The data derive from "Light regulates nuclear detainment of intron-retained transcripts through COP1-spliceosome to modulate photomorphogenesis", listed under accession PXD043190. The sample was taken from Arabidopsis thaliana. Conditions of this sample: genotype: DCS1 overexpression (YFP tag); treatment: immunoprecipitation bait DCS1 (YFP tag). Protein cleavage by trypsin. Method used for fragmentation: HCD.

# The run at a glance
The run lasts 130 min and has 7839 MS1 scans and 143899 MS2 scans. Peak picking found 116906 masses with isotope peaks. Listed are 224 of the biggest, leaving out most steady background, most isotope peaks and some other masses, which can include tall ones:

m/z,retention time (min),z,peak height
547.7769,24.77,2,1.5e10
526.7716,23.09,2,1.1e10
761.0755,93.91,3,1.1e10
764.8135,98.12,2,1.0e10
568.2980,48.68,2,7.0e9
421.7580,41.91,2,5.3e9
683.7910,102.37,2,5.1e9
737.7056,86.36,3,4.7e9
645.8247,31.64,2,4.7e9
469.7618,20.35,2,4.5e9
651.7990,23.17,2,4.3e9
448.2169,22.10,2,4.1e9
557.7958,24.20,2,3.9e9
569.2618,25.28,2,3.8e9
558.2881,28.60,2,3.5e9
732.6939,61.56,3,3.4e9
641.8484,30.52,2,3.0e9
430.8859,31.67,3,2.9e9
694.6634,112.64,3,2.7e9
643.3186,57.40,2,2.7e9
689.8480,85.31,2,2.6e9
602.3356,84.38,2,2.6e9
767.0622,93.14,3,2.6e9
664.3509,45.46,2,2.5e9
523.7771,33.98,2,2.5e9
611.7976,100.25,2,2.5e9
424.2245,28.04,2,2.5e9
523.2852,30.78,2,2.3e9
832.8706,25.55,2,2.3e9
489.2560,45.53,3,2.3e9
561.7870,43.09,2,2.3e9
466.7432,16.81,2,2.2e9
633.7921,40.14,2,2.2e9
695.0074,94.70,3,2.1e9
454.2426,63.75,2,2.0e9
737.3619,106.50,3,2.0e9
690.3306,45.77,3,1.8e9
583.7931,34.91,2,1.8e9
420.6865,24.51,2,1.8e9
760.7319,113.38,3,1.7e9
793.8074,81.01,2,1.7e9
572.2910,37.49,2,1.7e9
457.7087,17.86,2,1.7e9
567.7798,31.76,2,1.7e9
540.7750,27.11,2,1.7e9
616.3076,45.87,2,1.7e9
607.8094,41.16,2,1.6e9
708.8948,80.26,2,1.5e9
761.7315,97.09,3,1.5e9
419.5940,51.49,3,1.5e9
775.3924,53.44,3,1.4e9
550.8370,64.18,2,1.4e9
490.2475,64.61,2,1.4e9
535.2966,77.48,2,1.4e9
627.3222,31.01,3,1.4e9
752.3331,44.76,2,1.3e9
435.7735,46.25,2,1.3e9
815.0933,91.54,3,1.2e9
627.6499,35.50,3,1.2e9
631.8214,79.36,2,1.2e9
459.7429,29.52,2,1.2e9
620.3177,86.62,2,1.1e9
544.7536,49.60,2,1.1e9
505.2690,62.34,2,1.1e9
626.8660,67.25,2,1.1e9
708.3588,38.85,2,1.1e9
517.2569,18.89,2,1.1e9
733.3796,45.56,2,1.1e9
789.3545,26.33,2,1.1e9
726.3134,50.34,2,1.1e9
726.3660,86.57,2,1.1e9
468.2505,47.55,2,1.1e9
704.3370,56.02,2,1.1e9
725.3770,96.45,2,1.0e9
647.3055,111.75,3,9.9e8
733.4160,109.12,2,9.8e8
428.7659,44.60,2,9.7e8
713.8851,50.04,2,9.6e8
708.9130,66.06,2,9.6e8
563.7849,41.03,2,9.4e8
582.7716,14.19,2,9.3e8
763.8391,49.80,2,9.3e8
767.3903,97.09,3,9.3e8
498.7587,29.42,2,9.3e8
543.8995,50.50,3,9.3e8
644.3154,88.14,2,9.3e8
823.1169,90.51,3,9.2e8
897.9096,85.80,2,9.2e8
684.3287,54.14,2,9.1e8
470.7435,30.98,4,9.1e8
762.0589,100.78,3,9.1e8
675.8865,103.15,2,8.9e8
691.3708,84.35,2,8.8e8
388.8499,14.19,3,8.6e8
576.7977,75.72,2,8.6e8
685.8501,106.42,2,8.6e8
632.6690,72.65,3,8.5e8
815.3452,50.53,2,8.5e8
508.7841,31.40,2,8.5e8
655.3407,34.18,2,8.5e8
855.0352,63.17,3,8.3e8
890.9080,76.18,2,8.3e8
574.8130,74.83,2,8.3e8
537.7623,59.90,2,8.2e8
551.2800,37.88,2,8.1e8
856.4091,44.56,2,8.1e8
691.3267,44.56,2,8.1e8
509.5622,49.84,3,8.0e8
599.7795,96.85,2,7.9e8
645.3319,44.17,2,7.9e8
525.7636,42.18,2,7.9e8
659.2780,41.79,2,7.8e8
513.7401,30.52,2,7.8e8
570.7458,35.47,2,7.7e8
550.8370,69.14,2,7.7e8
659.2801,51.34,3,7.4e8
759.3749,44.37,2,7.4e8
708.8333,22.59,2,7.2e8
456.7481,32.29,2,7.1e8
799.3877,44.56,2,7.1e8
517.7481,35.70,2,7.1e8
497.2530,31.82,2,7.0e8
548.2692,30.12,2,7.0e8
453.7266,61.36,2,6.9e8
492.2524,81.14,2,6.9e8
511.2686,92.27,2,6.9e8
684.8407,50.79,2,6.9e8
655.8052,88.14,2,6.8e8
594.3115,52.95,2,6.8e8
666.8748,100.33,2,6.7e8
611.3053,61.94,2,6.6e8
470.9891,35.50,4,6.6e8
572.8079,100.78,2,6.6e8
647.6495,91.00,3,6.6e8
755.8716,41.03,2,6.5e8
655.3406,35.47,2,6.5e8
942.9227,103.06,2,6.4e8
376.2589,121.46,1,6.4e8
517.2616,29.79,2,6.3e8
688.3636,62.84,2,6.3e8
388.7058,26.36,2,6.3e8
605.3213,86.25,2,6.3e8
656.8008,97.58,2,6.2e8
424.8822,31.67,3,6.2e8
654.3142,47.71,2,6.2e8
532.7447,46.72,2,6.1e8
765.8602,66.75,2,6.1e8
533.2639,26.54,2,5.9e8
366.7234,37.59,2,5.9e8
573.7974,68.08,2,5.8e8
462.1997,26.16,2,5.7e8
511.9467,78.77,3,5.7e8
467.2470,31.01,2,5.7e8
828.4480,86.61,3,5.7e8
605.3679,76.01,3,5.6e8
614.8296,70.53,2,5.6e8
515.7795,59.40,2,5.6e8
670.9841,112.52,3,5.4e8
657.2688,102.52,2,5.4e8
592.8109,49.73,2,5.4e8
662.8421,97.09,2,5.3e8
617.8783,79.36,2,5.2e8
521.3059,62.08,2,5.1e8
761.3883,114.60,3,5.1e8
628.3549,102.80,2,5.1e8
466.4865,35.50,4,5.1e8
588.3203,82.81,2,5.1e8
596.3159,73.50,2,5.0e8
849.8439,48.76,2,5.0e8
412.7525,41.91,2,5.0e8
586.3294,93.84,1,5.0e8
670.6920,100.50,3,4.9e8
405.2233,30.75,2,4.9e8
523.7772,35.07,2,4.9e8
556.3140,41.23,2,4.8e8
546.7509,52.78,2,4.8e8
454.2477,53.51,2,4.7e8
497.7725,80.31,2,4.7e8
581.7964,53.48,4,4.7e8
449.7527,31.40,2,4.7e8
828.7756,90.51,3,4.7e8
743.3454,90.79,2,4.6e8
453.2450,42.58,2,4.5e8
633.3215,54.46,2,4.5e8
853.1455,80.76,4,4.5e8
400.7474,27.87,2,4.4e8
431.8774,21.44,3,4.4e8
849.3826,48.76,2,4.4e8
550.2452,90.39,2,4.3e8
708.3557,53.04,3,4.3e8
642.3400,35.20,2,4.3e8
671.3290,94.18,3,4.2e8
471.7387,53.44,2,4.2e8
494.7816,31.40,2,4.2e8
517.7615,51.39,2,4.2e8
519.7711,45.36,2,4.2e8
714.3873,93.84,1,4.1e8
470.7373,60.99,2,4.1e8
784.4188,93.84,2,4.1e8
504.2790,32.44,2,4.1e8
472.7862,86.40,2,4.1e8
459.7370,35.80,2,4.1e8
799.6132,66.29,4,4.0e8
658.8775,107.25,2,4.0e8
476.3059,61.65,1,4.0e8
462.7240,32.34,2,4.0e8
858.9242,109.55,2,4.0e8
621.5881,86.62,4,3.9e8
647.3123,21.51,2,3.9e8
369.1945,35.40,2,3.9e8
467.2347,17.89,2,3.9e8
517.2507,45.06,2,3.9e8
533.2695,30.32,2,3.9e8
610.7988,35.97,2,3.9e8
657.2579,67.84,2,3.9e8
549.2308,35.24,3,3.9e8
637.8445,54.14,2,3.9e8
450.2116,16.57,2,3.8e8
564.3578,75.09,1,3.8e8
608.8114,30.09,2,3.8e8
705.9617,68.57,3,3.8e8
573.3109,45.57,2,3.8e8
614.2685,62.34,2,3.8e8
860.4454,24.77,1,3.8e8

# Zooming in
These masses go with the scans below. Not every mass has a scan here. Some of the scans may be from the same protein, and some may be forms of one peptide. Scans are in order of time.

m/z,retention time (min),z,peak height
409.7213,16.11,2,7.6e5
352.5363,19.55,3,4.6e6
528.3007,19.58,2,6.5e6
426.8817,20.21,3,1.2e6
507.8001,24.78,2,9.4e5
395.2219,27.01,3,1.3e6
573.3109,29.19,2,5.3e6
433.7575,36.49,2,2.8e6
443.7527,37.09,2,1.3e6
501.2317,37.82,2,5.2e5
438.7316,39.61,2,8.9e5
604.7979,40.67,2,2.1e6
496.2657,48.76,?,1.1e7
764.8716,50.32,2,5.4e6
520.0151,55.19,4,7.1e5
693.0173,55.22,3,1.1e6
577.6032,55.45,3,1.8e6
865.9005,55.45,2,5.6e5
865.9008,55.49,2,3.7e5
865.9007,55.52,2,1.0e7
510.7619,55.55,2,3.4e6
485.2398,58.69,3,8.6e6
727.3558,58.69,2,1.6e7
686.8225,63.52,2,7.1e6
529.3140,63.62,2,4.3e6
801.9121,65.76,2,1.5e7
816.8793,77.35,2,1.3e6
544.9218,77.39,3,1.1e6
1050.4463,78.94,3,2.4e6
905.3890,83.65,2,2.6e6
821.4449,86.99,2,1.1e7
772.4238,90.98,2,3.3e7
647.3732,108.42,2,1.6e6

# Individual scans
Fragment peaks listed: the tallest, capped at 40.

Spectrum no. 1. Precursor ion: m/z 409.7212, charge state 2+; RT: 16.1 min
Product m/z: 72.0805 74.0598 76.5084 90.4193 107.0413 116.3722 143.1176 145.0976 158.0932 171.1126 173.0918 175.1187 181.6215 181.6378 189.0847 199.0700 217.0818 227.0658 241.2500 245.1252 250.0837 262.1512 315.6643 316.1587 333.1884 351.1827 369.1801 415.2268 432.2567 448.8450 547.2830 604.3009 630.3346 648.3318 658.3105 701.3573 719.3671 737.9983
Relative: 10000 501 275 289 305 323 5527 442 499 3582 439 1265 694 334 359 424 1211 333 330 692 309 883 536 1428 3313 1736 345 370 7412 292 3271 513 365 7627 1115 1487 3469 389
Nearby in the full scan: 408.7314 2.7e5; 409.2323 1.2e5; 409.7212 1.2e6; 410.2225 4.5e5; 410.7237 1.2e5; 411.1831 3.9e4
Assigned peaks: 175.1187 y1; 262.1512 y2; 333.1884 y3; 432.2567 y4; 547.2830 y5; 648.3318 y6; 719.3671 y7; 171.1126 b2; 158.0932 y1-NH3; 245.1252 y2-NH3; 316.1587 y3-NH3; 415.2268 y4-NH3; 315.6643 y6-H2O(2+); 701.3573 y7-H2O; 351.1827 y7-H2O(2+); 369.1801 b4-H2O; 143.1176 a2; 145.0976 internal AT-CO; 173.0918 internal AT; 199.0700 internal TD-H2O; 217.0818 internal TD; 72.0805 imm(V); 74.0598 imm(T)
Putative peptide: VATDVASR
Estimated probability: 99%
From: DEAD-box ATP-dependent RNA helicase 3, chloroplastic (RH3, Q8L7S8)

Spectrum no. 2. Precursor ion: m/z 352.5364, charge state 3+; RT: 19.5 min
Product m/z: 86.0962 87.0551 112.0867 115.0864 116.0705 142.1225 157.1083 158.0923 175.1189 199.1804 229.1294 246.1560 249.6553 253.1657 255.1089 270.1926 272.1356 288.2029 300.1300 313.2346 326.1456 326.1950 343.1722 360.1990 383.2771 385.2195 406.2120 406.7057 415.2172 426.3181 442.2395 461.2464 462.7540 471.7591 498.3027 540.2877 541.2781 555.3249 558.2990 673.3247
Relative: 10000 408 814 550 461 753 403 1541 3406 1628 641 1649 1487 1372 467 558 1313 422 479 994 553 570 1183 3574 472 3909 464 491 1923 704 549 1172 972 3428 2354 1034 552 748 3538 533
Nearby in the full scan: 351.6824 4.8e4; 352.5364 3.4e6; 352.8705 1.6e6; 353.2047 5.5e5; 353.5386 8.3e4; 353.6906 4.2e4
Assigned peaks: 175.1189 y1; 246.1560 y2; 360.1990 y3; 461.2464 y4; 558.2990 y5; 673.3247 y6; 415.2172 y7(2+); 471.7591 y8(2+); 383.2771 b3; 498.3027 b4; 249.6553 b4(2+); 157.1083 y1-H2O; 158.0923 y1-NH3; 229.1294 y2-NH3; 343.1722 y3-NH3; 540.2877 y5-H2O; 541.2781 y5-NH3; 406.2120 y7-H2O(2+); 406.7057 y7-NH3(2+); 462.7540 y8-H2O(2+); 199.1804 a2; 270.1926 internal IR; 272.1356 internal RD; 385.2195 internal IRD; 86.0962 imm(L/I); 87.0551 imm(N); 112.0867 imm(R-NH3)
Putative peptide: LIRDPTNAR
Estimated probability: 99%
From: DEAD-box ATP-dependent RNA helicase 3, chloroplastic (RH3, Q8L7S8)

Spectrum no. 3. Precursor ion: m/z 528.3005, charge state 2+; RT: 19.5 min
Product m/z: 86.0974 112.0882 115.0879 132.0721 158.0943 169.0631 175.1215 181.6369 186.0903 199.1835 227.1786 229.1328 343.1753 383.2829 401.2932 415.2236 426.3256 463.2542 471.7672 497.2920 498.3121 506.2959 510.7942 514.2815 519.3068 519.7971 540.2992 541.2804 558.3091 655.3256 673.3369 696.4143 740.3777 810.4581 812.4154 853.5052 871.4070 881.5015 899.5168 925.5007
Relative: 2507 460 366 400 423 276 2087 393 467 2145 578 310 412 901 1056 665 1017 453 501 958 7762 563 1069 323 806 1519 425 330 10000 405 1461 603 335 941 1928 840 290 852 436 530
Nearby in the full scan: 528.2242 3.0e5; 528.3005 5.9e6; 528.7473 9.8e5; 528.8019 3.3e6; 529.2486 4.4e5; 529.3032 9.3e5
Same neutral mass as scan 2, at another charge and at about the same time. Shared peaks include scan 2's b3, b4, y1, y5, y6, y7(2+) and y8(2+).
Assigned peaks: 175.1215 y1; 558.3091 y5; 673.3369 y6; 415.2236 y7(2+); 471.7672 y8(2+); 227.1786 b2; 383.2829 b3; 498.3121 b4; 696.4143 b6; 810.4581 b7; 881.5015 b8; 158.0943 y1-NH3; 229.1328 y2-NH3; 343.1753 y3-NH3; 540.2992 y5-H2O; 541.2804 y5-NH3; 655.3256 y6-H2O; 812.4154 y7-NH3; 925.5007 y8-NH3; 463.2542 y8-NH3(2+); 199.1835 a2; 853.5052 a8; 519.3068 prec-H2O(2+); 519.7971 prec-NH3(2+); 186.0903 internal NA; 86.0974 imm(L/I); 112.0882 imm(R-NH3)
Putative peptide: LIRDPTNAR
Estimated probability: 99%
From: DEAD-box ATP-dependent RNA helicase 3, chloroplastic (RH3, Q8L7S8)

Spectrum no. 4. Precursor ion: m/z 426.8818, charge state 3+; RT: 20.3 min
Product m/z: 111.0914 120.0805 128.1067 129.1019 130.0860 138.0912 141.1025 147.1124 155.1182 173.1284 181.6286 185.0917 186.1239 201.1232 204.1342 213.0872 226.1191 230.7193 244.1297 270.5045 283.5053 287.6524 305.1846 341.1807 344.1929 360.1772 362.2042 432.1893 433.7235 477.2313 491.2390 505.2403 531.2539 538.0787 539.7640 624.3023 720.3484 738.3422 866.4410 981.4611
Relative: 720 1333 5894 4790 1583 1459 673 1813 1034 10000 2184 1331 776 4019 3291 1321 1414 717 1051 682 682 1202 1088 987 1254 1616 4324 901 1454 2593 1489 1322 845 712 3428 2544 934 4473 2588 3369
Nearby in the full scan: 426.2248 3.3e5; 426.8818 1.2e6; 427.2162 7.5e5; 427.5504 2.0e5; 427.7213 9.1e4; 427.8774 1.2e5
Assigned peaks: 147.1124 y1; 204.1342 y2; 305.1846 y3; 362.2042 y4; 477.2313 y5; 624.3023 y6; 738.3422 y7; 866.4410 y8; 433.7235 y8(2+); 981.4611 y9; 491.2390 y9(2+); 539.7640 y10(2+); 360.1772 y10(3+); 201.1232 b2; 129.1019 y1-H2O; 130.0860 y1-NH3; 186.1239 y2-H2O; 344.1929 y4-H2O; 531.2539 y10-NH3(2+); 173.1284 a2; 185.0917 internal PD-CO; 213.0872 internal PD; 244.1297 internal DK; 341.1807 internal PDK; 505.2403 internal DKNF; 120.0805 imm(F)
Putative peptide: VTPDKNFDGTGK
Estimated probability: 99%
From: Membrane metalloprotease ARASP, chloroplastic (ARASP, O80885)

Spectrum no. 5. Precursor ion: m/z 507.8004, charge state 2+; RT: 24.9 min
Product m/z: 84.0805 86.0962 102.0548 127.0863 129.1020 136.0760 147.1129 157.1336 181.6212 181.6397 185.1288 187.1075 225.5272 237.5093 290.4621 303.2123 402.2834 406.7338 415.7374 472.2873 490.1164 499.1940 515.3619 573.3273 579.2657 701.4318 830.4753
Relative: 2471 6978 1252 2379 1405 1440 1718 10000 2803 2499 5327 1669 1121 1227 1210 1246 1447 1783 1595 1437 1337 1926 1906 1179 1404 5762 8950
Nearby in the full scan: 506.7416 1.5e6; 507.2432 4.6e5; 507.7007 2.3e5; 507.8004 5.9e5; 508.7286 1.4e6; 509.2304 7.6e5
Assigned peaks: 147.1129 y1; 303.2123 y2; 402.2834 y3; 515.3619 y4; 701.4318 y6; 830.4753 y7; 415.7374 y7(2+); 472.2873 y8(2+); 185.1288 b2; 129.1020 y1-H2O; 406.7338 y7-H2O(2+); 157.1336 a2; 84.0805 imm(K-NH3); 86.0962 imm(L/I); 102.0548 imm(E)
Putative peptide: ALEGEIVRK
Estimated probability: 99%
From: AP-4 complex subunit sigma (At2g19790, O82201)

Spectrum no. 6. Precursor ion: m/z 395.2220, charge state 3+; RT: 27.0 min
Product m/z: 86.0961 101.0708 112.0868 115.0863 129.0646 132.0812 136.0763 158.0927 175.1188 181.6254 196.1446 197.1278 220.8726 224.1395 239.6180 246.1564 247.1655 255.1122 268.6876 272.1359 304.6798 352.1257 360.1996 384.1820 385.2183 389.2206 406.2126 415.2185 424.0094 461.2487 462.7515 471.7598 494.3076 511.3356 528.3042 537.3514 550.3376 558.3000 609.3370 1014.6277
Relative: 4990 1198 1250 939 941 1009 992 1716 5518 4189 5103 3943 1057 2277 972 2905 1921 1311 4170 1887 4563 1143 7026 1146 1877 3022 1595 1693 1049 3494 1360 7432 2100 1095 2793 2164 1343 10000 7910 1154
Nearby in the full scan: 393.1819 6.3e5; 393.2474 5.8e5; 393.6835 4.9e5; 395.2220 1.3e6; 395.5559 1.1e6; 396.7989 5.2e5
Compared with scan 2, this peptide measures about 128.06 Da heavier. Recurring here: scan 2's y1, y2, y3, y4, y5, y7(2+) and y8(2+). Moved by the same mass: scan 2's b3 to 511.3356 (b4 here).
Assigned peaks: 175.1188 y1; 246.1564 y2; 360.1996 y3; 461.2487 y4; 558.3000 y5; 415.2185 y7(2+); 471.7598 y8(2+); 528.3042 y9(2+); 511.3356 b4; 158.0927 y1-NH3; 406.2126 y7-H2O(2+); 462.7515 y8-H2O(2+); 224.1395 b2-H2O; 494.3076 b4-NH3; 247.1655 b4-H2O(2+); 609.3370 b5-NH3; 304.6798 b5-H2O(2+); 101.0708 a1; 389.2206 prec-H2O(3+); 272.1359 internal RD; 385.2183 internal IRD; 86.0961 imm(L/I); 112.0868 imm(R-NH3)
Putative peptide: QLIRDPTNAR
Estimated probability: 99%
From: DEAD-box ATP-dependent RNA helicase 3, chloroplastic (RH3, Q8L7S8)

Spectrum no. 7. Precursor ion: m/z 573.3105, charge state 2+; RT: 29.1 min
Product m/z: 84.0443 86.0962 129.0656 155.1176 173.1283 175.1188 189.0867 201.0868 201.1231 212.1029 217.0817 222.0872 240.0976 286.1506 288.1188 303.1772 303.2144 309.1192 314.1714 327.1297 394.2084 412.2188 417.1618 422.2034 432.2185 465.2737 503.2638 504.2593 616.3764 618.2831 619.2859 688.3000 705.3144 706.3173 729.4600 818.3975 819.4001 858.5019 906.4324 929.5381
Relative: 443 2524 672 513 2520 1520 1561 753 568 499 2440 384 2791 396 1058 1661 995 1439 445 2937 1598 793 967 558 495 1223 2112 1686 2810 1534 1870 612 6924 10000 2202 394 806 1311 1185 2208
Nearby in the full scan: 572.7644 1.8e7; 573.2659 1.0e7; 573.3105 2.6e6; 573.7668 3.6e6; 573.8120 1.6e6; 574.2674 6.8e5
Assigned peaks: 175.1188 y1; 303.2144 y2; 616.3764 y5; 729.4600 y6; 858.5019 y7; 929.5381 y8; 465.2737 y8(2+); 217.0817 b2; 288.1188 b3; 417.1618 b4; 189.0867 a2; 314.1714 internal AEL; 84.0443 imm(E-H2O); 86.0962 imm(L/I)
Putative peptide: SEAELLAEKR
Estimated probability: 99%
From: Malate dehydrogenase [NADP], chloroplastic (At5g58330, Q8H1E2)

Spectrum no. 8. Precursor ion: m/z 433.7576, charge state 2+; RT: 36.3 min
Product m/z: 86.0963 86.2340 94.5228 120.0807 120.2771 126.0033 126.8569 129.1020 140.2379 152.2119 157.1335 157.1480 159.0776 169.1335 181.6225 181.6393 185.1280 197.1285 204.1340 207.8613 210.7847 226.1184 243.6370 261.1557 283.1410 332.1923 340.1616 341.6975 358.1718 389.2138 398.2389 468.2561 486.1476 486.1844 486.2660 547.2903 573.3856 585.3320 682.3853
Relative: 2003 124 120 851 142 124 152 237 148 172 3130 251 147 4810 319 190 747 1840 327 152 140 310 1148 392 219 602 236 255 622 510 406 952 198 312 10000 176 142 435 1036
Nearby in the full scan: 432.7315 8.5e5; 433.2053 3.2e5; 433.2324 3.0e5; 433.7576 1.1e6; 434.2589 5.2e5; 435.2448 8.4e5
Assigned peaks: 204.1340 y2; 261.1557 y3; 332.1923 y4; 389.2138 y5; 486.2660 y6; 243.6370 y6(2+); 585.3320 y7; 682.3853 y8; 341.6975 y8(2+); 398.2389 y9(2+); 185.1280 b2; 129.1020 y1-H2O; 157.1335 a2; 169.1335 internal PV-CO; 197.1285 internal PV; 226.1184 internal PGA; 283.1410 internal PGAG; 340.1616 internal PGAGG; 86.0963 imm(L/I)
Putative peptide: ALPVPGAGGK
Estimated probability: 99%
From: 3-isopropylmalate dehydratase large subunit, chloroplastic (IIL1, Q94AR8)

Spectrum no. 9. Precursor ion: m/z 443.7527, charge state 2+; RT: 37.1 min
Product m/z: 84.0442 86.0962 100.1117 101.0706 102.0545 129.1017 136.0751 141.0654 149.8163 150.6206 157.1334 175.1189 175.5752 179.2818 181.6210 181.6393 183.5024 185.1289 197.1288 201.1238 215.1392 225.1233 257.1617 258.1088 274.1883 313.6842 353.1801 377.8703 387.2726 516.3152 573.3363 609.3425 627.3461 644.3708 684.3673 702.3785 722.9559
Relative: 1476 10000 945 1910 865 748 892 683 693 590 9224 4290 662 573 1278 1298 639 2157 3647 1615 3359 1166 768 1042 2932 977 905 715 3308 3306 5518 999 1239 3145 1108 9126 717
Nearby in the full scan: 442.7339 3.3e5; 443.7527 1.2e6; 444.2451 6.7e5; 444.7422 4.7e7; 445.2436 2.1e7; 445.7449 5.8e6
Relative to scan 5, the neutral mass is about 128.10 Da lighter. The peaks in common include scan 5's b2. Shifted by that mass: scan 5's y2 to 175.1189 (y1 here), y3 to 274.1883 (y2 here), y4 to 387.2726 (y3 here), y6 to 573.3363 (y5 here), y7 to 702.3785 (y6 here).
Assigned peaks: 175.1189 y1; 274.1883 y2; 387.2726 y3; 516.3152 y4; 573.3363 y5; 702.3785 y6; 185.1289 b2; 257.1617 y2-NH3; 684.3673 y6-H2O; 353.1801 b4-H2O; 157.1334 a2; 84.0442 imm(E-H2O); 86.0962 imm(L/I); 102.0545 imm(E)
Putative peptide: ALEGEIVR
Estimated probability: 85%
Competing matches: ELQEIVR, probability 10%
More than one peptide fits the precursor and some of the fragments.
From: AP-4 complex subunit sigma (At2g19790, O82201)

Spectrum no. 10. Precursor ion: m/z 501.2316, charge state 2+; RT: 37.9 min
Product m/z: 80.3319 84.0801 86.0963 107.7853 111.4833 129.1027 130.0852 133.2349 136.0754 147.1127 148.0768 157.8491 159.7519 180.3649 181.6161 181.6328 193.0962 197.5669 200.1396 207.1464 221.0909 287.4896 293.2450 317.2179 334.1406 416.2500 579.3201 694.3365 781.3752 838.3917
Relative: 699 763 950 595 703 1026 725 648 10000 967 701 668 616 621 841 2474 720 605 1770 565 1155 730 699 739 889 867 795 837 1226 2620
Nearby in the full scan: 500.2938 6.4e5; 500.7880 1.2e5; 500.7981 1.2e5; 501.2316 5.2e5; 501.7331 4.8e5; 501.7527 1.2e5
Assigned peaks: 147.1127 y1; 317.2179 y3; 579.3201 y5; 694.3365 y6; 781.3752 y7; 838.3917 y8; 221.0909 b2; 129.1027 y1-H2O; 130.0852 y1-NH3; 193.0962 a2; 334.1406 internal FDA; 84.0801 imm(K-NH3); 136.0754 imm(Y)
Putative peptide: YGSDFDAVK
Estimated probability: 99%
From: Probable receptor-like protein kinase At5g38990 (At5g38990, Q9FID9)

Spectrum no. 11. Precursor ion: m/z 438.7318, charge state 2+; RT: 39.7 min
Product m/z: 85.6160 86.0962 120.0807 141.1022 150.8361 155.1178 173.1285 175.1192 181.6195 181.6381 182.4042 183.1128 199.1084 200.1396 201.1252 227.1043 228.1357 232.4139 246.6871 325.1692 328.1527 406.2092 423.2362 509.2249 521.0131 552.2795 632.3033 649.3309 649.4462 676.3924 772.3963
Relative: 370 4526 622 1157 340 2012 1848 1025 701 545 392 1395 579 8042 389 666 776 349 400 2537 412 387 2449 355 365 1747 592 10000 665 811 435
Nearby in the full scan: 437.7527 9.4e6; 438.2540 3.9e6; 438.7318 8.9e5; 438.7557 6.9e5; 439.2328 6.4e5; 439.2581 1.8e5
Assigned peaks: 175.1192 y1; 423.2362 y3; 552.2795 y4; 649.3309 y5; 325.1692 y5(2+); 228.1357 b2; 406.2092 y3-NH3; 632.3033 y5-NH3; 200.1396 a2; 199.1084 internal PE-CO; 227.1043 internal PE; 328.1527 internal PET; 86.0962 imm(L/I); 120.0807 imm(F)
Putative peptide: NIPETFR
Estimated probability: 65%
From: Membrane metalloprotease ARASP, chloroplastic (ARASP, O80885), if the peptide is right

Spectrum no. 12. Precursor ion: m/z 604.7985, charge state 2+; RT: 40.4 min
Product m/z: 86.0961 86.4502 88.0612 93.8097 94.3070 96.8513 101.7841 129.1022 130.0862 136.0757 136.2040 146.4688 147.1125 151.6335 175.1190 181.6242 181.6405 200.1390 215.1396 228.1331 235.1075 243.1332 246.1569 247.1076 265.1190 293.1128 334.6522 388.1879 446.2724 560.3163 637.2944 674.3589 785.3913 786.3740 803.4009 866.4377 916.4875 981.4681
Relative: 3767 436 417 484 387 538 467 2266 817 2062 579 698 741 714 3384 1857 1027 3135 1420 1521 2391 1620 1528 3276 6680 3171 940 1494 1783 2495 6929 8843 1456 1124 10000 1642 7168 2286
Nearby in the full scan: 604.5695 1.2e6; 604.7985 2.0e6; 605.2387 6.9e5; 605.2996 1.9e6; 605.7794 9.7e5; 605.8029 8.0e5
Assigned peaks: 175.1190 y1; 246.1569 y2; 446.2724 y4; 560.3163 y5; 674.3589 y6; 803.4009 y7; 916.4875 y8; 293.1128 b2; 785.3913 y7-H2O; 786.3740 y7-NH3; 388.1879 b3-H2O; 265.1190 a2; 215.1396 internal LE-CO; 243.1332 internal LE; 86.0961 imm(L/I); 136.0757 imm(Y)
Putative peptide: EYLENNSLAR
Estimated probability: 99%
From: Probable leucine-rich repeat receptor-like serine/threonine-protein kinase At3g14840 (LRR-RLK, C0LGN2) (or a close relative)

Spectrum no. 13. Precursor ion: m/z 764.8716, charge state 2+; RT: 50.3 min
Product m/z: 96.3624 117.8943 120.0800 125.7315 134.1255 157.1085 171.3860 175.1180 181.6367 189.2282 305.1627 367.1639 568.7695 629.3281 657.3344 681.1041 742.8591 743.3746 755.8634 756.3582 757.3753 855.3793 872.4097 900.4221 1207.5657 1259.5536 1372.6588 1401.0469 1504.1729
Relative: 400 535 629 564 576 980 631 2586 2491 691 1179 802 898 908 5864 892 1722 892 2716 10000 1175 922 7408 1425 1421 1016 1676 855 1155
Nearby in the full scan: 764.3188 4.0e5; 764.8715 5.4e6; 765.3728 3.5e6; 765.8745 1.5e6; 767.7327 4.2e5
Assigned peaks: 175.1180 y1; 657.3344 y5; 900.4221 y8; 1259.5536 y11; 1372.6588 y12; 629.3281 b5; 757.3753 b7; 872.4097 b8; 568.7695 b10(2+); 1207.5657 b11; 157.1085 y1-H2O; 305.1627 y2-NH3; 855.3793 b8-NH3; 755.8634 prec-H2O(2+); 756.3582 prec-NH3(2+); 120.0800 imm(F)
Putative peptide: RLTEEAGDYTAFR
Estimated probability: 99%
From: DEAD-box ATP-dependent RNA helicase 3, chloroplastic (RH3, Q8L7S8)

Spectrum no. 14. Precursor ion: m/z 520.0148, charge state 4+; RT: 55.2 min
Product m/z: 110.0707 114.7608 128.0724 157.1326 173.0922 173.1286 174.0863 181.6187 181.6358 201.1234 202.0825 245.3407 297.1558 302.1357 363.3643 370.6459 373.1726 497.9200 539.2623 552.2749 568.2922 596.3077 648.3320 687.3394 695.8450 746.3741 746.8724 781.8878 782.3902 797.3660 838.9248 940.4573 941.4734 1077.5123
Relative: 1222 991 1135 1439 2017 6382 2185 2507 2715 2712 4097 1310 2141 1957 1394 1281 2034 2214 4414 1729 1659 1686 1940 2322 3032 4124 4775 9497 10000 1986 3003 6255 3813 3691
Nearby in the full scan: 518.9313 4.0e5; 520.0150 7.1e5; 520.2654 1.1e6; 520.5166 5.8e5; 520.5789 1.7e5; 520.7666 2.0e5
Assigned peaks: 568.2922 y4; 940.4573 y8; 1077.5123 y9; 539.2623 y9(2+); 695.8450 y12(2+); 746.3741 y13(2+); 497.9200 y13(3+); 781.8878 y14(2+); 201.1234 b2; 687.3394 y12-NH3(2+); 297.1558 b3-H2O; 746.8724 b15-NH3(2+); 173.1286 a2; 173.0922 internal AT; 174.0863 internal SN-CO; 202.0825 internal SN; 302.1357 internal ATE; 373.1726 internal ATEA; 110.0707 imm(H); 782.3902 y14(2+) isotope
Putative peptide: LSNSIATEALHGDISQHQR
Estimated probability: 90%
From: DEAD-box ATP-dependent RNA helicase 3, chloroplastic (RH3, Q8L7S8)

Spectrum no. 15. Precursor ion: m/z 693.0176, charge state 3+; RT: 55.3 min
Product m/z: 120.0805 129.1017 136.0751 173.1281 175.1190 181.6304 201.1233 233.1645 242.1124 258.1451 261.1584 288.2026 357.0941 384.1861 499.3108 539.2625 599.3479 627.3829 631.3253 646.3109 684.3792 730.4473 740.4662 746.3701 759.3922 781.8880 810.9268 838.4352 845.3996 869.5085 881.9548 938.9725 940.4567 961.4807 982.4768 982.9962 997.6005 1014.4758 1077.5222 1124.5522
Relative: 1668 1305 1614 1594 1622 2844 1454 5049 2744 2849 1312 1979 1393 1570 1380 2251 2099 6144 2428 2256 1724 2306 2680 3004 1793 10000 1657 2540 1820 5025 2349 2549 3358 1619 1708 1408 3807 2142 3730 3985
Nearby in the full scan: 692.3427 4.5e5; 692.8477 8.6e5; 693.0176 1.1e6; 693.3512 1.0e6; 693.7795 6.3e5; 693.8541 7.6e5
The same neutral mass as scan 14, at another charge and at about the same time. The peaks in common include that scan's b2, y8, y9, y9(2+), y13(2+) and y14(2+).
Assigned peaks: 175.1190 y1; 940.4567 y8; 1077.5222 y9; 539.2625 y9(2+); 631.3253 y11(2+); 746.3701 y13(2+); 781.8880 y14(2+); 838.4352 y15(2+); 881.9548 y16(2+); 938.9725 y17(2+); 982.4768 y18(2+); 201.1233 b2; 384.1861 b4-H2O; 646.3109 b13-H2O(2+); 173.1281 a2
Putative peptide: LSNSIATEALHGDISQHQR
Estimated probability: 99%
From: DEAD-box ATP-dependent RNA helicase 3, chloroplastic (RH3, Q8L7S8)

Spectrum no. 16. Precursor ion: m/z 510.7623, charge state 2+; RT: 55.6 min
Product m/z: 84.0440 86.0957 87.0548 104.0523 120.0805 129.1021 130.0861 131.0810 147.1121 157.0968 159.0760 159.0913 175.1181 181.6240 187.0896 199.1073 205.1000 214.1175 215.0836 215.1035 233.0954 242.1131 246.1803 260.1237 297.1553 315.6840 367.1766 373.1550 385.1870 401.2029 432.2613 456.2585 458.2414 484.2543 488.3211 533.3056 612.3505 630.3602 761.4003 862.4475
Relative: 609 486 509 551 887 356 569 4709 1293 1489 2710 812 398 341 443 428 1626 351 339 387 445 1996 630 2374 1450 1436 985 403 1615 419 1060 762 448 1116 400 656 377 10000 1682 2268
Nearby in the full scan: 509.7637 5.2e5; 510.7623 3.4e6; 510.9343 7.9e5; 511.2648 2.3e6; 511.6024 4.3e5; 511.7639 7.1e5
Assigned peaks: 147.1121 y1; 246.1803 y2; 432.2613 y3; 533.3056 y4; 630.3602 y5; 315.6840 y5(2+); 761.4003 y6; 862.4475 y7; 159.0760 b2; 260.1237 b3; 129.1021 y1-H2O; 130.0861 y1-NH3; 612.3505 y5-H2O; 458.2414 y8-H2O(2+); 242.1131 b3-H2O; 373.1550 b4-H2O; 131.0810 a2; 199.1073 internal PT; 205.1000 internal TM-CO; 215.0836 internal TM-H2O; 233.0954 internal TM; 367.1766 internal PTW-H2O; 385.1870 internal PTW; 484.2543 internal PTWV; 104.0523 imm(M); 159.0913 imm(W)
Putative peptide: SATMPTWVK
Estimated probability: 99%
From: DEAD-box ATP-dependent RNA helicase 3, chloroplastic (RH3, Q8L7S8)

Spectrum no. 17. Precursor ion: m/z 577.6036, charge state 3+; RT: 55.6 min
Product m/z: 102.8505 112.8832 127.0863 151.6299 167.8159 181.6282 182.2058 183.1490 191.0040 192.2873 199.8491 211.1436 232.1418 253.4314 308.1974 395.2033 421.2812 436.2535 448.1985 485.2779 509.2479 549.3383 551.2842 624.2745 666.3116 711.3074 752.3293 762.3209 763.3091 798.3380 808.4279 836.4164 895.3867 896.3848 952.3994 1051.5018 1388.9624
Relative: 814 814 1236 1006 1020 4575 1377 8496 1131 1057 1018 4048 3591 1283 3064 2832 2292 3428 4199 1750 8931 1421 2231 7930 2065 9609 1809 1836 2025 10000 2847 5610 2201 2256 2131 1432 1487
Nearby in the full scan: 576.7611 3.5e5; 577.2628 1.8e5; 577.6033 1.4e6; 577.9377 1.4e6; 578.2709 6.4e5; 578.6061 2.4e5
Assigned peaks: 232.1418 y2; 395.2033 y3; 509.2479 y4; 624.2745 y5; 711.3074 y6; 798.3380 y7; 895.3867 y8; 448.1985 y8(2+); 211.1436 b2; 308.1974 b3; 421.2812 b4; 549.3383 b5; 836.4164 b8; 752.3293 y14-NH3(2+); 183.1490 a2; 436.2535 internal PPLQ; 551.2842 internal PPLQD; 666.3116 internal PPLQDD; 896.3848 y8 isotope
Putative peptide: LPPLQDDGPSSDNYGR
Estimated probability: 99%
From: DEAD-box ATP-dependent RNA helicase 3, chloroplastic (RH3, Q8L7S8)

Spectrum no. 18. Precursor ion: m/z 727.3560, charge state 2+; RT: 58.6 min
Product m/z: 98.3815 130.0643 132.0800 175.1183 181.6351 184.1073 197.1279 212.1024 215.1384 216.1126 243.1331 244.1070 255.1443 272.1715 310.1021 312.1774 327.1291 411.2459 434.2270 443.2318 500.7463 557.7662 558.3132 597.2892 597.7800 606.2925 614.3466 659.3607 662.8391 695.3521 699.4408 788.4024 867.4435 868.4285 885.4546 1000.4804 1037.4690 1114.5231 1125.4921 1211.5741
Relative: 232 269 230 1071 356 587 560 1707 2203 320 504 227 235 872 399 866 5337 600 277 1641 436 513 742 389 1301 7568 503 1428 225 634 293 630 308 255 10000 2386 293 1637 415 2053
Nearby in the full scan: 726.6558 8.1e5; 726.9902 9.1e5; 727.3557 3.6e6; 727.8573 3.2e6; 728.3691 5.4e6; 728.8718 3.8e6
Assigned peaks: 175.1183 y1; 312.1774 y2; 411.2459 y3; 558.3132 y4; 659.3607 y5; 788.4024 y6; 885.4546 y7; 443.2318 y7(2+); 1000.4804 y8; 500.7463 y8(2+); 1114.5231 y9; 557.7662 y9(2+); 1211.5741 y10; 606.2925 y10(2+); 662.8391 y11(2+); 243.1331 b2; 867.4435 y7-H2O; 868.4285 y7-NH3; 434.2270 y7-H2O(2+); 597.2892 y10-H2O(2+); 597.7800 y10-NH3(2+); 215.1384 a2; 184.1073 internal PN-CO; 212.1024 internal PN; 327.1291 internal PND
Putative peptide: ELPNDPETFVHR
Estimated probability: 99%
From: DEAD-box ATP-dependent RNA helicase 3, chloroplastic (RH3, Q8L7S8)

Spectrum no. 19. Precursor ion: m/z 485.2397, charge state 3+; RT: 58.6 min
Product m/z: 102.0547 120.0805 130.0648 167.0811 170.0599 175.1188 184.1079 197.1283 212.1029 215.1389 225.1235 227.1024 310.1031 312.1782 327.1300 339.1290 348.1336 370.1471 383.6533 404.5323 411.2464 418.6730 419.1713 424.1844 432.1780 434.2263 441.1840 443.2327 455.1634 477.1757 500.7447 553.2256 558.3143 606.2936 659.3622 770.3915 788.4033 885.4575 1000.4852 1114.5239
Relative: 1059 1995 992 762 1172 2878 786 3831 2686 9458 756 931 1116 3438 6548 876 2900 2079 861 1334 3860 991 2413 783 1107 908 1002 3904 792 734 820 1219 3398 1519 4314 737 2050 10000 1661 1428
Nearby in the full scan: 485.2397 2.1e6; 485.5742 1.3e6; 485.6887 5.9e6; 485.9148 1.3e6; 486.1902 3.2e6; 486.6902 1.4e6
Same neutral mass as scan 18, at another charge and at about the same time. Recurring here: that scan's y5, y6, y7, y7(2+), y8, y8(2+), y9 and y10(2+).
Assigned peaks: 175.1188 y1; 312.1782 y2; 411.2464 y3; 558.3143 y4; 659.3622 y5; 788.4033 y6; 885.4575 y7; 443.2327 y7(2+); 1000.4852 y8; 500.7447 y8(2+); 1114.5239 y9; 606.2936 y10(2+); 404.5323 y10(3+); 770.3915 y6-H2O; 434.2263 y7-H2O(2+); 225.1235 b2-H2O; 102.0547 a1; 215.1389 a2; 184.1079 internal PN-CO; 212.1029 internal PN; 227.1024 internal PE; 327.1300 internal PND; 424.1844 internal PNDP; 553.2256 internal PNDPE; 120.0805 imm(F)
Putative peptide: ELPNDPETFVHR
Estimated probability: 99%
From: DEAD-box ATP-dependent RNA helicase 3, chloroplastic (RH3, Q8L7S8)

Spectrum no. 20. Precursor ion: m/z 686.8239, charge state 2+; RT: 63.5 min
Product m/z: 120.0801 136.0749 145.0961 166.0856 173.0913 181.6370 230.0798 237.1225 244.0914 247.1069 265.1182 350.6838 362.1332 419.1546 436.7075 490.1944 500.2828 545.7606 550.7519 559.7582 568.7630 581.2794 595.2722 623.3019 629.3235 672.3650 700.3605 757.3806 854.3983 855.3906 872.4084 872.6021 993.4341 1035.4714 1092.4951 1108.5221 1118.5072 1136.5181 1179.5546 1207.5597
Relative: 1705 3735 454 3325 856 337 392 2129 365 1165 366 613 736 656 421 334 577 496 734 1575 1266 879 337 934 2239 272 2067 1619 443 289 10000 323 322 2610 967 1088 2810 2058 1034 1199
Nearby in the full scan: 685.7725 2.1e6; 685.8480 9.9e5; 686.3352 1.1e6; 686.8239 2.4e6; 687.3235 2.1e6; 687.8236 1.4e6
Against scan 13, this peptide measures about 156.10 Da lighter. Recurring here: scan 13's b5, b7, b8, b10(2+) and b11.
Assigned peaks: 166.0856 y1; 237.1225 y2; 500.2828 b4; 629.3235 b5; 700.3605 b6; 350.6838 b6(2+); 757.3806 b7; 872.4084 b8; 436.7075 b8(2+); 1035.4714 b9; 1136.5181 b10; 568.7630 b10(2+); 1207.5597 b11; 854.3983 b8-H2O; 1118.5072 b10-H2O; 559.7582 b10-H2O(2+); 595.2722 b11-H2O(2+); 672.3650 a6; 1108.5221 a10; 1179.5546 a11; 145.0961 internal TA-CO; 173.0913 internal TA; 244.0914 internal AGD; 247.1069 internal YT-H2O; 265.1182 internal YT; 120.0801 imm(F); 136.0749 imm(Y)
Putative peptide: RLTEEAGDYTAF
Estimated probability: 99%
From: DEAD-box ATP-dependent RNA helicase 3, chloroplastic (RH3, Q8L7S8)

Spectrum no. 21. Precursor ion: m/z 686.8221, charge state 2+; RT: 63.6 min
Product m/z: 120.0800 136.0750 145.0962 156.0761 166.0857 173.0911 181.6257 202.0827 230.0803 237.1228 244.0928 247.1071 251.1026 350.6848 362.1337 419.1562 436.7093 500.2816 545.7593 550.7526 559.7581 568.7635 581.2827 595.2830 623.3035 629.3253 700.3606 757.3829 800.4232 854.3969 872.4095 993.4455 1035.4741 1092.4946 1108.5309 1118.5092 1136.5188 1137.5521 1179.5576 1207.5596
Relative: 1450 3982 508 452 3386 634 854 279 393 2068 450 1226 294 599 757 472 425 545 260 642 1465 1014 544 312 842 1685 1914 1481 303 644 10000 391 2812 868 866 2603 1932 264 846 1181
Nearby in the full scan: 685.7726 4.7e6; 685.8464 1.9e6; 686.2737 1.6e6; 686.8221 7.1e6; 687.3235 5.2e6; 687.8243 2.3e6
The same precursor as scan 20 and at about the same time. Shared peaks include that scan's b8, b8(2+), b9, b10, b10(2+), b11, y1 and y2.
Assigned peaks: 166.0857 y1; 237.1228 y2; 500.2816 b4; 629.3253 b5; 700.3606 b6; 350.6848 b6(2+); 757.3829 b7; 872.4095 b8; 436.7093 b8(2+); 1035.4741 b9; 1136.5188 b10; 568.7635 b10(2+); 1207.5596 b11; 854.3969 b8-H2O; 1118.5092 b10-H2O; 559.7581 b10-H2O(2+); 595.2830 b11-H2O(2+); 1108.5309 a10; 1179.5576 a11; 145.0962 internal TA-CO; 173.0911 internal TA; 244.0928 internal AGD; 120.0800 imm(F); 136.0750 imm(Y)
Putative peptide: RLTEEAGDYTAF
Estimated probability: 99%
From: DEAD-box ATP-dependent RNA helicase 3, chloroplastic (RH3, Q8L7S8)

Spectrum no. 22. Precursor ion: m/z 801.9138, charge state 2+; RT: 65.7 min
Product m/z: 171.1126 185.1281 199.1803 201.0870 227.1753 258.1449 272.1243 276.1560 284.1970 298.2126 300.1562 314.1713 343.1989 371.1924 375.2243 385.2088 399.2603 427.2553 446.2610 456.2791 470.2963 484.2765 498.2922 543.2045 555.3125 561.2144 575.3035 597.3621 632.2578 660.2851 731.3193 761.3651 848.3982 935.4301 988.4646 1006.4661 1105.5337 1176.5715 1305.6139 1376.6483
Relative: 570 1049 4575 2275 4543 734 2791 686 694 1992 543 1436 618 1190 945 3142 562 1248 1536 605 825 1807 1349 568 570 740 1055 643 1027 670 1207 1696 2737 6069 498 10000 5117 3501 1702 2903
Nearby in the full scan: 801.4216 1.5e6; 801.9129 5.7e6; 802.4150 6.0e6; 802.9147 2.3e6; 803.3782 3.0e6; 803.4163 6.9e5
Assigned peaks: 276.1560 y2; 375.2243 y3; 446.2610 y4; 575.3035 y5; 761.3651 y7; 848.3982 y8; 935.4301 y9; 1006.4661 y10; 1105.5337 y11; 1176.5715 y12; 1305.6139 y13; 1376.6483 y14; 227.1753 b2; 298.2126 b3; 427.2553 b4; 498.2922 b5; 597.3621 b6; 258.1449 y2-H2O; 988.4646 y10-H2O; 199.1803 a2; 399.2603 a4; 470.2963 a5; 171.1126 internal AV; 185.1281 internal LA; 201.0870 internal AE; 272.1243 internal AEA; 300.1562 internal EAV; 314.1713 internal LAE; 371.1924 internal AEAV; 385.2088 internal LAEA
Putative peptide: ILAEAVASSGEEAVEK
Estimated probability: 99%
From: Annexin D4 (ANN4, Q9ZVJ6)

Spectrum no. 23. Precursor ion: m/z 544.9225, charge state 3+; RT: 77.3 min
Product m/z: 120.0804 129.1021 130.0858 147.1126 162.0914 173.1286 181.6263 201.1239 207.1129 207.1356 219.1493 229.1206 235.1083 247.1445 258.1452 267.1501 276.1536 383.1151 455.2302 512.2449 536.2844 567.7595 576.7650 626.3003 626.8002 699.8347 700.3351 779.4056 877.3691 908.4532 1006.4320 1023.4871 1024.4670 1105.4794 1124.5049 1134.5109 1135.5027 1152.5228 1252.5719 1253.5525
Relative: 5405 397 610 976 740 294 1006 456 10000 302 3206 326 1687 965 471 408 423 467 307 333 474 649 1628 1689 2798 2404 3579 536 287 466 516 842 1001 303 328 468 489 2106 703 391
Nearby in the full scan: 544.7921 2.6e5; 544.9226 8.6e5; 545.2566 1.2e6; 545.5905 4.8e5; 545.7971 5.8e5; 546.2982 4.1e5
Assigned peaks: 147.1126 y1; 276.1536 y2; 779.4056 y6; 908.4532 y7; 1023.4871 y8; 512.2449 y8(2+); 1152.5228 y9; 576.7650 y9(2+); 626.3003 y10(2+); 699.8347 y11(2+); 235.1083 b2; 129.1021 y1-H2O; 130.0858 y1-NH3; 258.1452 y2-H2O; 1134.5109 y9-H2O; 1135.5027 y9-NH3; 567.7595 y9-H2O(2+); 207.1129 a2; 201.1239 internal VE-CO; 219.1493 internal FV-CO; 229.1206 internal VE; 247.1445 internal FV; 120.0804 imm(F); 700.3351 y11(2+) isotope
Putative peptide: SFFVEDEERAFEK
Estimated probability: 99%
From: Annexin D4 (ANN4, Q9ZVJ6)

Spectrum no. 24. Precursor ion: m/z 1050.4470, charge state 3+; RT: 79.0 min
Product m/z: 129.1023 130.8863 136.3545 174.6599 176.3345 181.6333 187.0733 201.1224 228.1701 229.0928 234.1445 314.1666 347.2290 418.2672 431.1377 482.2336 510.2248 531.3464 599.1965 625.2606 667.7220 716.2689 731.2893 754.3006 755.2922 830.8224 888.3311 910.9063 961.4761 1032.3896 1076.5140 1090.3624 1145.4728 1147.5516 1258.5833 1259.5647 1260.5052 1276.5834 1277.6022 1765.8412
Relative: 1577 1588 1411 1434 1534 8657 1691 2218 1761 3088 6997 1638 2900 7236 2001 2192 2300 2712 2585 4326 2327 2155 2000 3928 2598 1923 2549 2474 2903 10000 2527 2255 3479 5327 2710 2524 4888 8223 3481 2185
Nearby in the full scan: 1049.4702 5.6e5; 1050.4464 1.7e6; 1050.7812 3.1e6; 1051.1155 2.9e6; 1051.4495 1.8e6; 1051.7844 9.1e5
Assigned peaks: 234.1445 y2; 347.2290 y3; 418.2672 y4; 531.3464 y5; 961.4761 y9; 1076.5140 y10; 1147.5516 y11; 1276.5834 y12; 510.2248 b5; 625.2606 b6; 754.3006 b7; 1032.3896 b9; 1145.4728 b10; 1260.5052 b11; 830.8224 b15(2+); 129.1023 y1-H2O; 201.1224 y4-NH3(2+); 1258.5833 y12-H2O; 1259.5647 y12-NH3; 482.2336 a5; 187.0733 internal AD; 229.0928 internal NN; 431.1377 internal EADD
Putative peptide: GLSDHDEYDLDGDNNNVEADDGEELAISK
Estimated probability: 99%
From: DEAD-box ATP-dependent RNA helicase 3, chloroplastic (RH3, Q8L7S8)

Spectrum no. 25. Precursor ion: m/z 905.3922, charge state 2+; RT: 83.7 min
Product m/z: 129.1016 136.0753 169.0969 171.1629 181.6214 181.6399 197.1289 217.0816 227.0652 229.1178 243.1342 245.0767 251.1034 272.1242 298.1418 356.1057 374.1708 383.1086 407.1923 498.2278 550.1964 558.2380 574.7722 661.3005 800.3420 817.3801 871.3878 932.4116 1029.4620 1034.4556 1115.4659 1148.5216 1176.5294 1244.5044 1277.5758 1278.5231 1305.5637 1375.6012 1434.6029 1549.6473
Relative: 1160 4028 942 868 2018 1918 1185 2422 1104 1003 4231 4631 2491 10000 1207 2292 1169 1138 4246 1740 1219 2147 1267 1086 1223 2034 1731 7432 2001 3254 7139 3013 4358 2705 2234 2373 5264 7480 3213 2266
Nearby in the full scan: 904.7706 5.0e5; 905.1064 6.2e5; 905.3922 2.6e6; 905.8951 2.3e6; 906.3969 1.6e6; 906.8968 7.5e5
Assigned peaks: 1375.6012 y11; 272.1242 b3; 817.3801 b7; 932.4116 b8; 1029.4620 b9; 1176.5294 b10; 1305.5637 b11; 1434.6029 b12; 1549.6473 b13; 243.1342 y2-H2O; 800.3420 b7-NH3; 129.1016 a2; 1277.5758 a11; 217.0816 internal ED-CO; 227.0652 internal ED-H2O; 245.0767 internal ED; 374.1708 internal PFE; 498.2278 internal PERD; 136.0753 imm(Y)
Putative peptide: VGDYPERDPFEEDEI
Estimated probability: 99%
From: Tubulin-folding cofactor B (TFCB, Q67Z52)

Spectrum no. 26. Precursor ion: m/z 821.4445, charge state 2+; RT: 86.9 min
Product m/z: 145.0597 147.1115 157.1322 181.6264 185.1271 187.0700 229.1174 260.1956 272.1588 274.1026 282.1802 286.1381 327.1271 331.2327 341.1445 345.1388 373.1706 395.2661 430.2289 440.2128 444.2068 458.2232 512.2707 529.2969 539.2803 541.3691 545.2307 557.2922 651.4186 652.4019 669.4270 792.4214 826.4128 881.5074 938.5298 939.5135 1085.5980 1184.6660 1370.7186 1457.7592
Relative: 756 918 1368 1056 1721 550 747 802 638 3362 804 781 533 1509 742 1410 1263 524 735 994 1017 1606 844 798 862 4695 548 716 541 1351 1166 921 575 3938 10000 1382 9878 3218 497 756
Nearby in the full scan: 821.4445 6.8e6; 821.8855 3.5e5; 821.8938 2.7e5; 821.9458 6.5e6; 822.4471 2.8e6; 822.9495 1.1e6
Assigned peaks: 147.1115 y1; 260.1956 y2; 331.2327 y3; 541.3691 y5; 669.4270 y6; 881.5074 y8; 938.5298 y9; 1085.5980 y10; 1184.6660 y11; 1370.7186 y13; 1457.7592 y14; 185.1271 b2; 272.1588 b3; 458.2232 b5; 557.2922 b6; 652.4019 y6-NH3; 440.2128 b5-H2O; 539.2803 b6-H2O; 157.1322 a2; 430.2289 a5; 529.2969 a6; 145.0597 internal SG; 187.0700 internal GE; 229.1174 internal EV; 274.1026 internal SGE; 282.1802 internal PIA; 286.1381 internal GEV; 341.1445 internal PDQ; 345.1388 internal ASGE; 373.1706 internal SGEV; 395.2661 internal PIAL
Putative peptide: LASGEVFGPDQPIALK
Estimated probability: 99%
From: Malate dehydrogenase [NADP], chloroplastic (At5g58330, Q8H1E2)

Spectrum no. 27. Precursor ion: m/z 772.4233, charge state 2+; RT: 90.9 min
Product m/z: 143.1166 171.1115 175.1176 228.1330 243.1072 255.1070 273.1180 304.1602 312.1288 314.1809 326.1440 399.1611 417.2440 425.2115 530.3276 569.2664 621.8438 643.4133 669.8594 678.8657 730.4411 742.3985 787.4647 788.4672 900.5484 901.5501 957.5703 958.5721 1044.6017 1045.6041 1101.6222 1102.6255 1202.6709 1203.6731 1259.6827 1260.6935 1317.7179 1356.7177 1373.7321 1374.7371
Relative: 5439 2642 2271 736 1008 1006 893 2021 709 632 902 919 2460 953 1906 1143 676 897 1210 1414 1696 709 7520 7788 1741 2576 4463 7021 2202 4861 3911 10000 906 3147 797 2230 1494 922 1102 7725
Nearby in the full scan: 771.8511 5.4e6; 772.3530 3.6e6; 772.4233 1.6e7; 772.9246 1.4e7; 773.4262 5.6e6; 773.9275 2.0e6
Assigned peaks: no assignments
Putative peptide: no reliable match

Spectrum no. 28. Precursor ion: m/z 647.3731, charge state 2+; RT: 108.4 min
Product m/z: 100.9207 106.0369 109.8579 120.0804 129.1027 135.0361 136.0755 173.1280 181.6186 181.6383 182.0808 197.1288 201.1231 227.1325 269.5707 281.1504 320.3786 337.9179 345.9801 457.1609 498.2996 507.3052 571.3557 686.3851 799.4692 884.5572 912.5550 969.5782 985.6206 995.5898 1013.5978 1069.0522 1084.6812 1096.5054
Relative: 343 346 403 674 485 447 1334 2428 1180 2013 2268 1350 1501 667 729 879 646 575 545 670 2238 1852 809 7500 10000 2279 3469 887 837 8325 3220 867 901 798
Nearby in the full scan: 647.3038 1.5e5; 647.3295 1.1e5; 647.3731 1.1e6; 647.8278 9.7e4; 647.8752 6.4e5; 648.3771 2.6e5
Assigned peaks: 182.0808 y1; 281.1504 y2; 571.3557 b5; 686.3851 b6; 799.4692 b7; 912.5550 b8; 1013.5978 b9; 507.3052 b9(2+); 995.5898 b9-H2O; 498.2996 b9-H2O(2+); 884.5572 a8; 173.1280 internal LS-CO; 201.1231 internal LS; 136.0755 imm(Y)
Putative peptide: RTILSDLITVY
Estimated probability: 99%
From: DEAD-box ATP-dependent RNA helicase 3, chloroplastic (RH3, Q8L7S8)

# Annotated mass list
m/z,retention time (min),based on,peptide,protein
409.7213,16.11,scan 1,VATDVASR,RH3
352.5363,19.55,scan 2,LIRDPTNAR,RH3
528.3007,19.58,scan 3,LIRDPTNAR,RH3
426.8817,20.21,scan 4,VTPDKNFDGTGK,ARASP
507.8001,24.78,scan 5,ALEGEIVRK,At2g19790
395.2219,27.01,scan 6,QLIRDPTNAR,RH3
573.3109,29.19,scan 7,SEAELLAEKR,At5g58330
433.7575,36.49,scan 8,ALPVPGAGGK,IIL1
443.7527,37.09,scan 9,ALEGEIVR,At2g19790
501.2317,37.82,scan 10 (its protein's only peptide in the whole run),YGSDFDAVK,At5g38990 (rests on one peptide)
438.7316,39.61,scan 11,NIPETFR (uncertain),"ARASP, if the peptide is right"
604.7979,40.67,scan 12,EYLENNSLAR,LRR-RLK (or a close relative)
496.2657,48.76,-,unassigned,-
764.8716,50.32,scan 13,RLTEEAGDYTAFR,RH3
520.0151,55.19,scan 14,LSNSIATEALHGDISQHQR,RH3
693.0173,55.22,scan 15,LSNSIATEALHGDISQHQR,RH3
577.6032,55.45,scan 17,LPPLQDDGPSSDNYGR,RH3
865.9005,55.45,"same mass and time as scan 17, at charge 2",LPPLQDDGPSSDNYGR,RH3
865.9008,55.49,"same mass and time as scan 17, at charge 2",LPPLQDDGPSSDNYGR,RH3
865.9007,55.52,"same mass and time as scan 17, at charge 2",LPPLQDDGPSSDNYGR,RH3
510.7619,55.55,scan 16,SATMPTWVK,RH3
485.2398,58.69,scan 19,ELPNDPETFVHR,RH3
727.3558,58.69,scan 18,ELPNDPETFVHR,RH3
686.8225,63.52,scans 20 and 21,RLTEEAGDYTAF,RH3
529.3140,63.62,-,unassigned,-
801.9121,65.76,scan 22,ILAEAVASSGEEAVEK,ANN4
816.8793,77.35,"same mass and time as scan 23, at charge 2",SFFVEDEERAFEK,ANN4
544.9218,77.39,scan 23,SFFVEDEERAFEK,ANN4
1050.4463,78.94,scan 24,GLSDHDEYDLDGDNNNVEADDGEELAISK,RH3
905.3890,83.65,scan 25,VGDYPERDPFEEDEI,TFCB
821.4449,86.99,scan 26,LASGEVFGPDQPIALK,At5g58330
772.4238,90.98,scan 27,unassigned,-
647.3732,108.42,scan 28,RTILSDLITVY,RH3

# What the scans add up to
- Scans 1, 2, 3, 6, 13, 14, 15, 16, 17, 18, 19, 20, 21, 24 and 28: 11 peptides of DEAD-box ATP-dependent RNA helicase 3, chloroplastic (RH3, Q8L7S8). These scans cover residues 78-106, 163-175, 290-298, 338-348, 371-389, 405-412, 426-437, 553-562 and 628-643 of its 748 residues.
- Scans 5 and 9: 2 peptides of AP-4 complex subunit sigma (At2g19790, O82201). These scans cover residues 31-39 of its 143 residues.
- Scans 7 and 26: 2 peptides of Malate dehydrogenase [NADP], chloroplastic (At5g58330, Q8H1E2). These scans cover residues 119-134 and 408-417 of its 443 residues.
- Scans 22 and 23: 2 peptides of Annexin D4 (ANN4, Q9ZVJ6). These scans cover residues 48-60 and 177-192 of its 319 residues.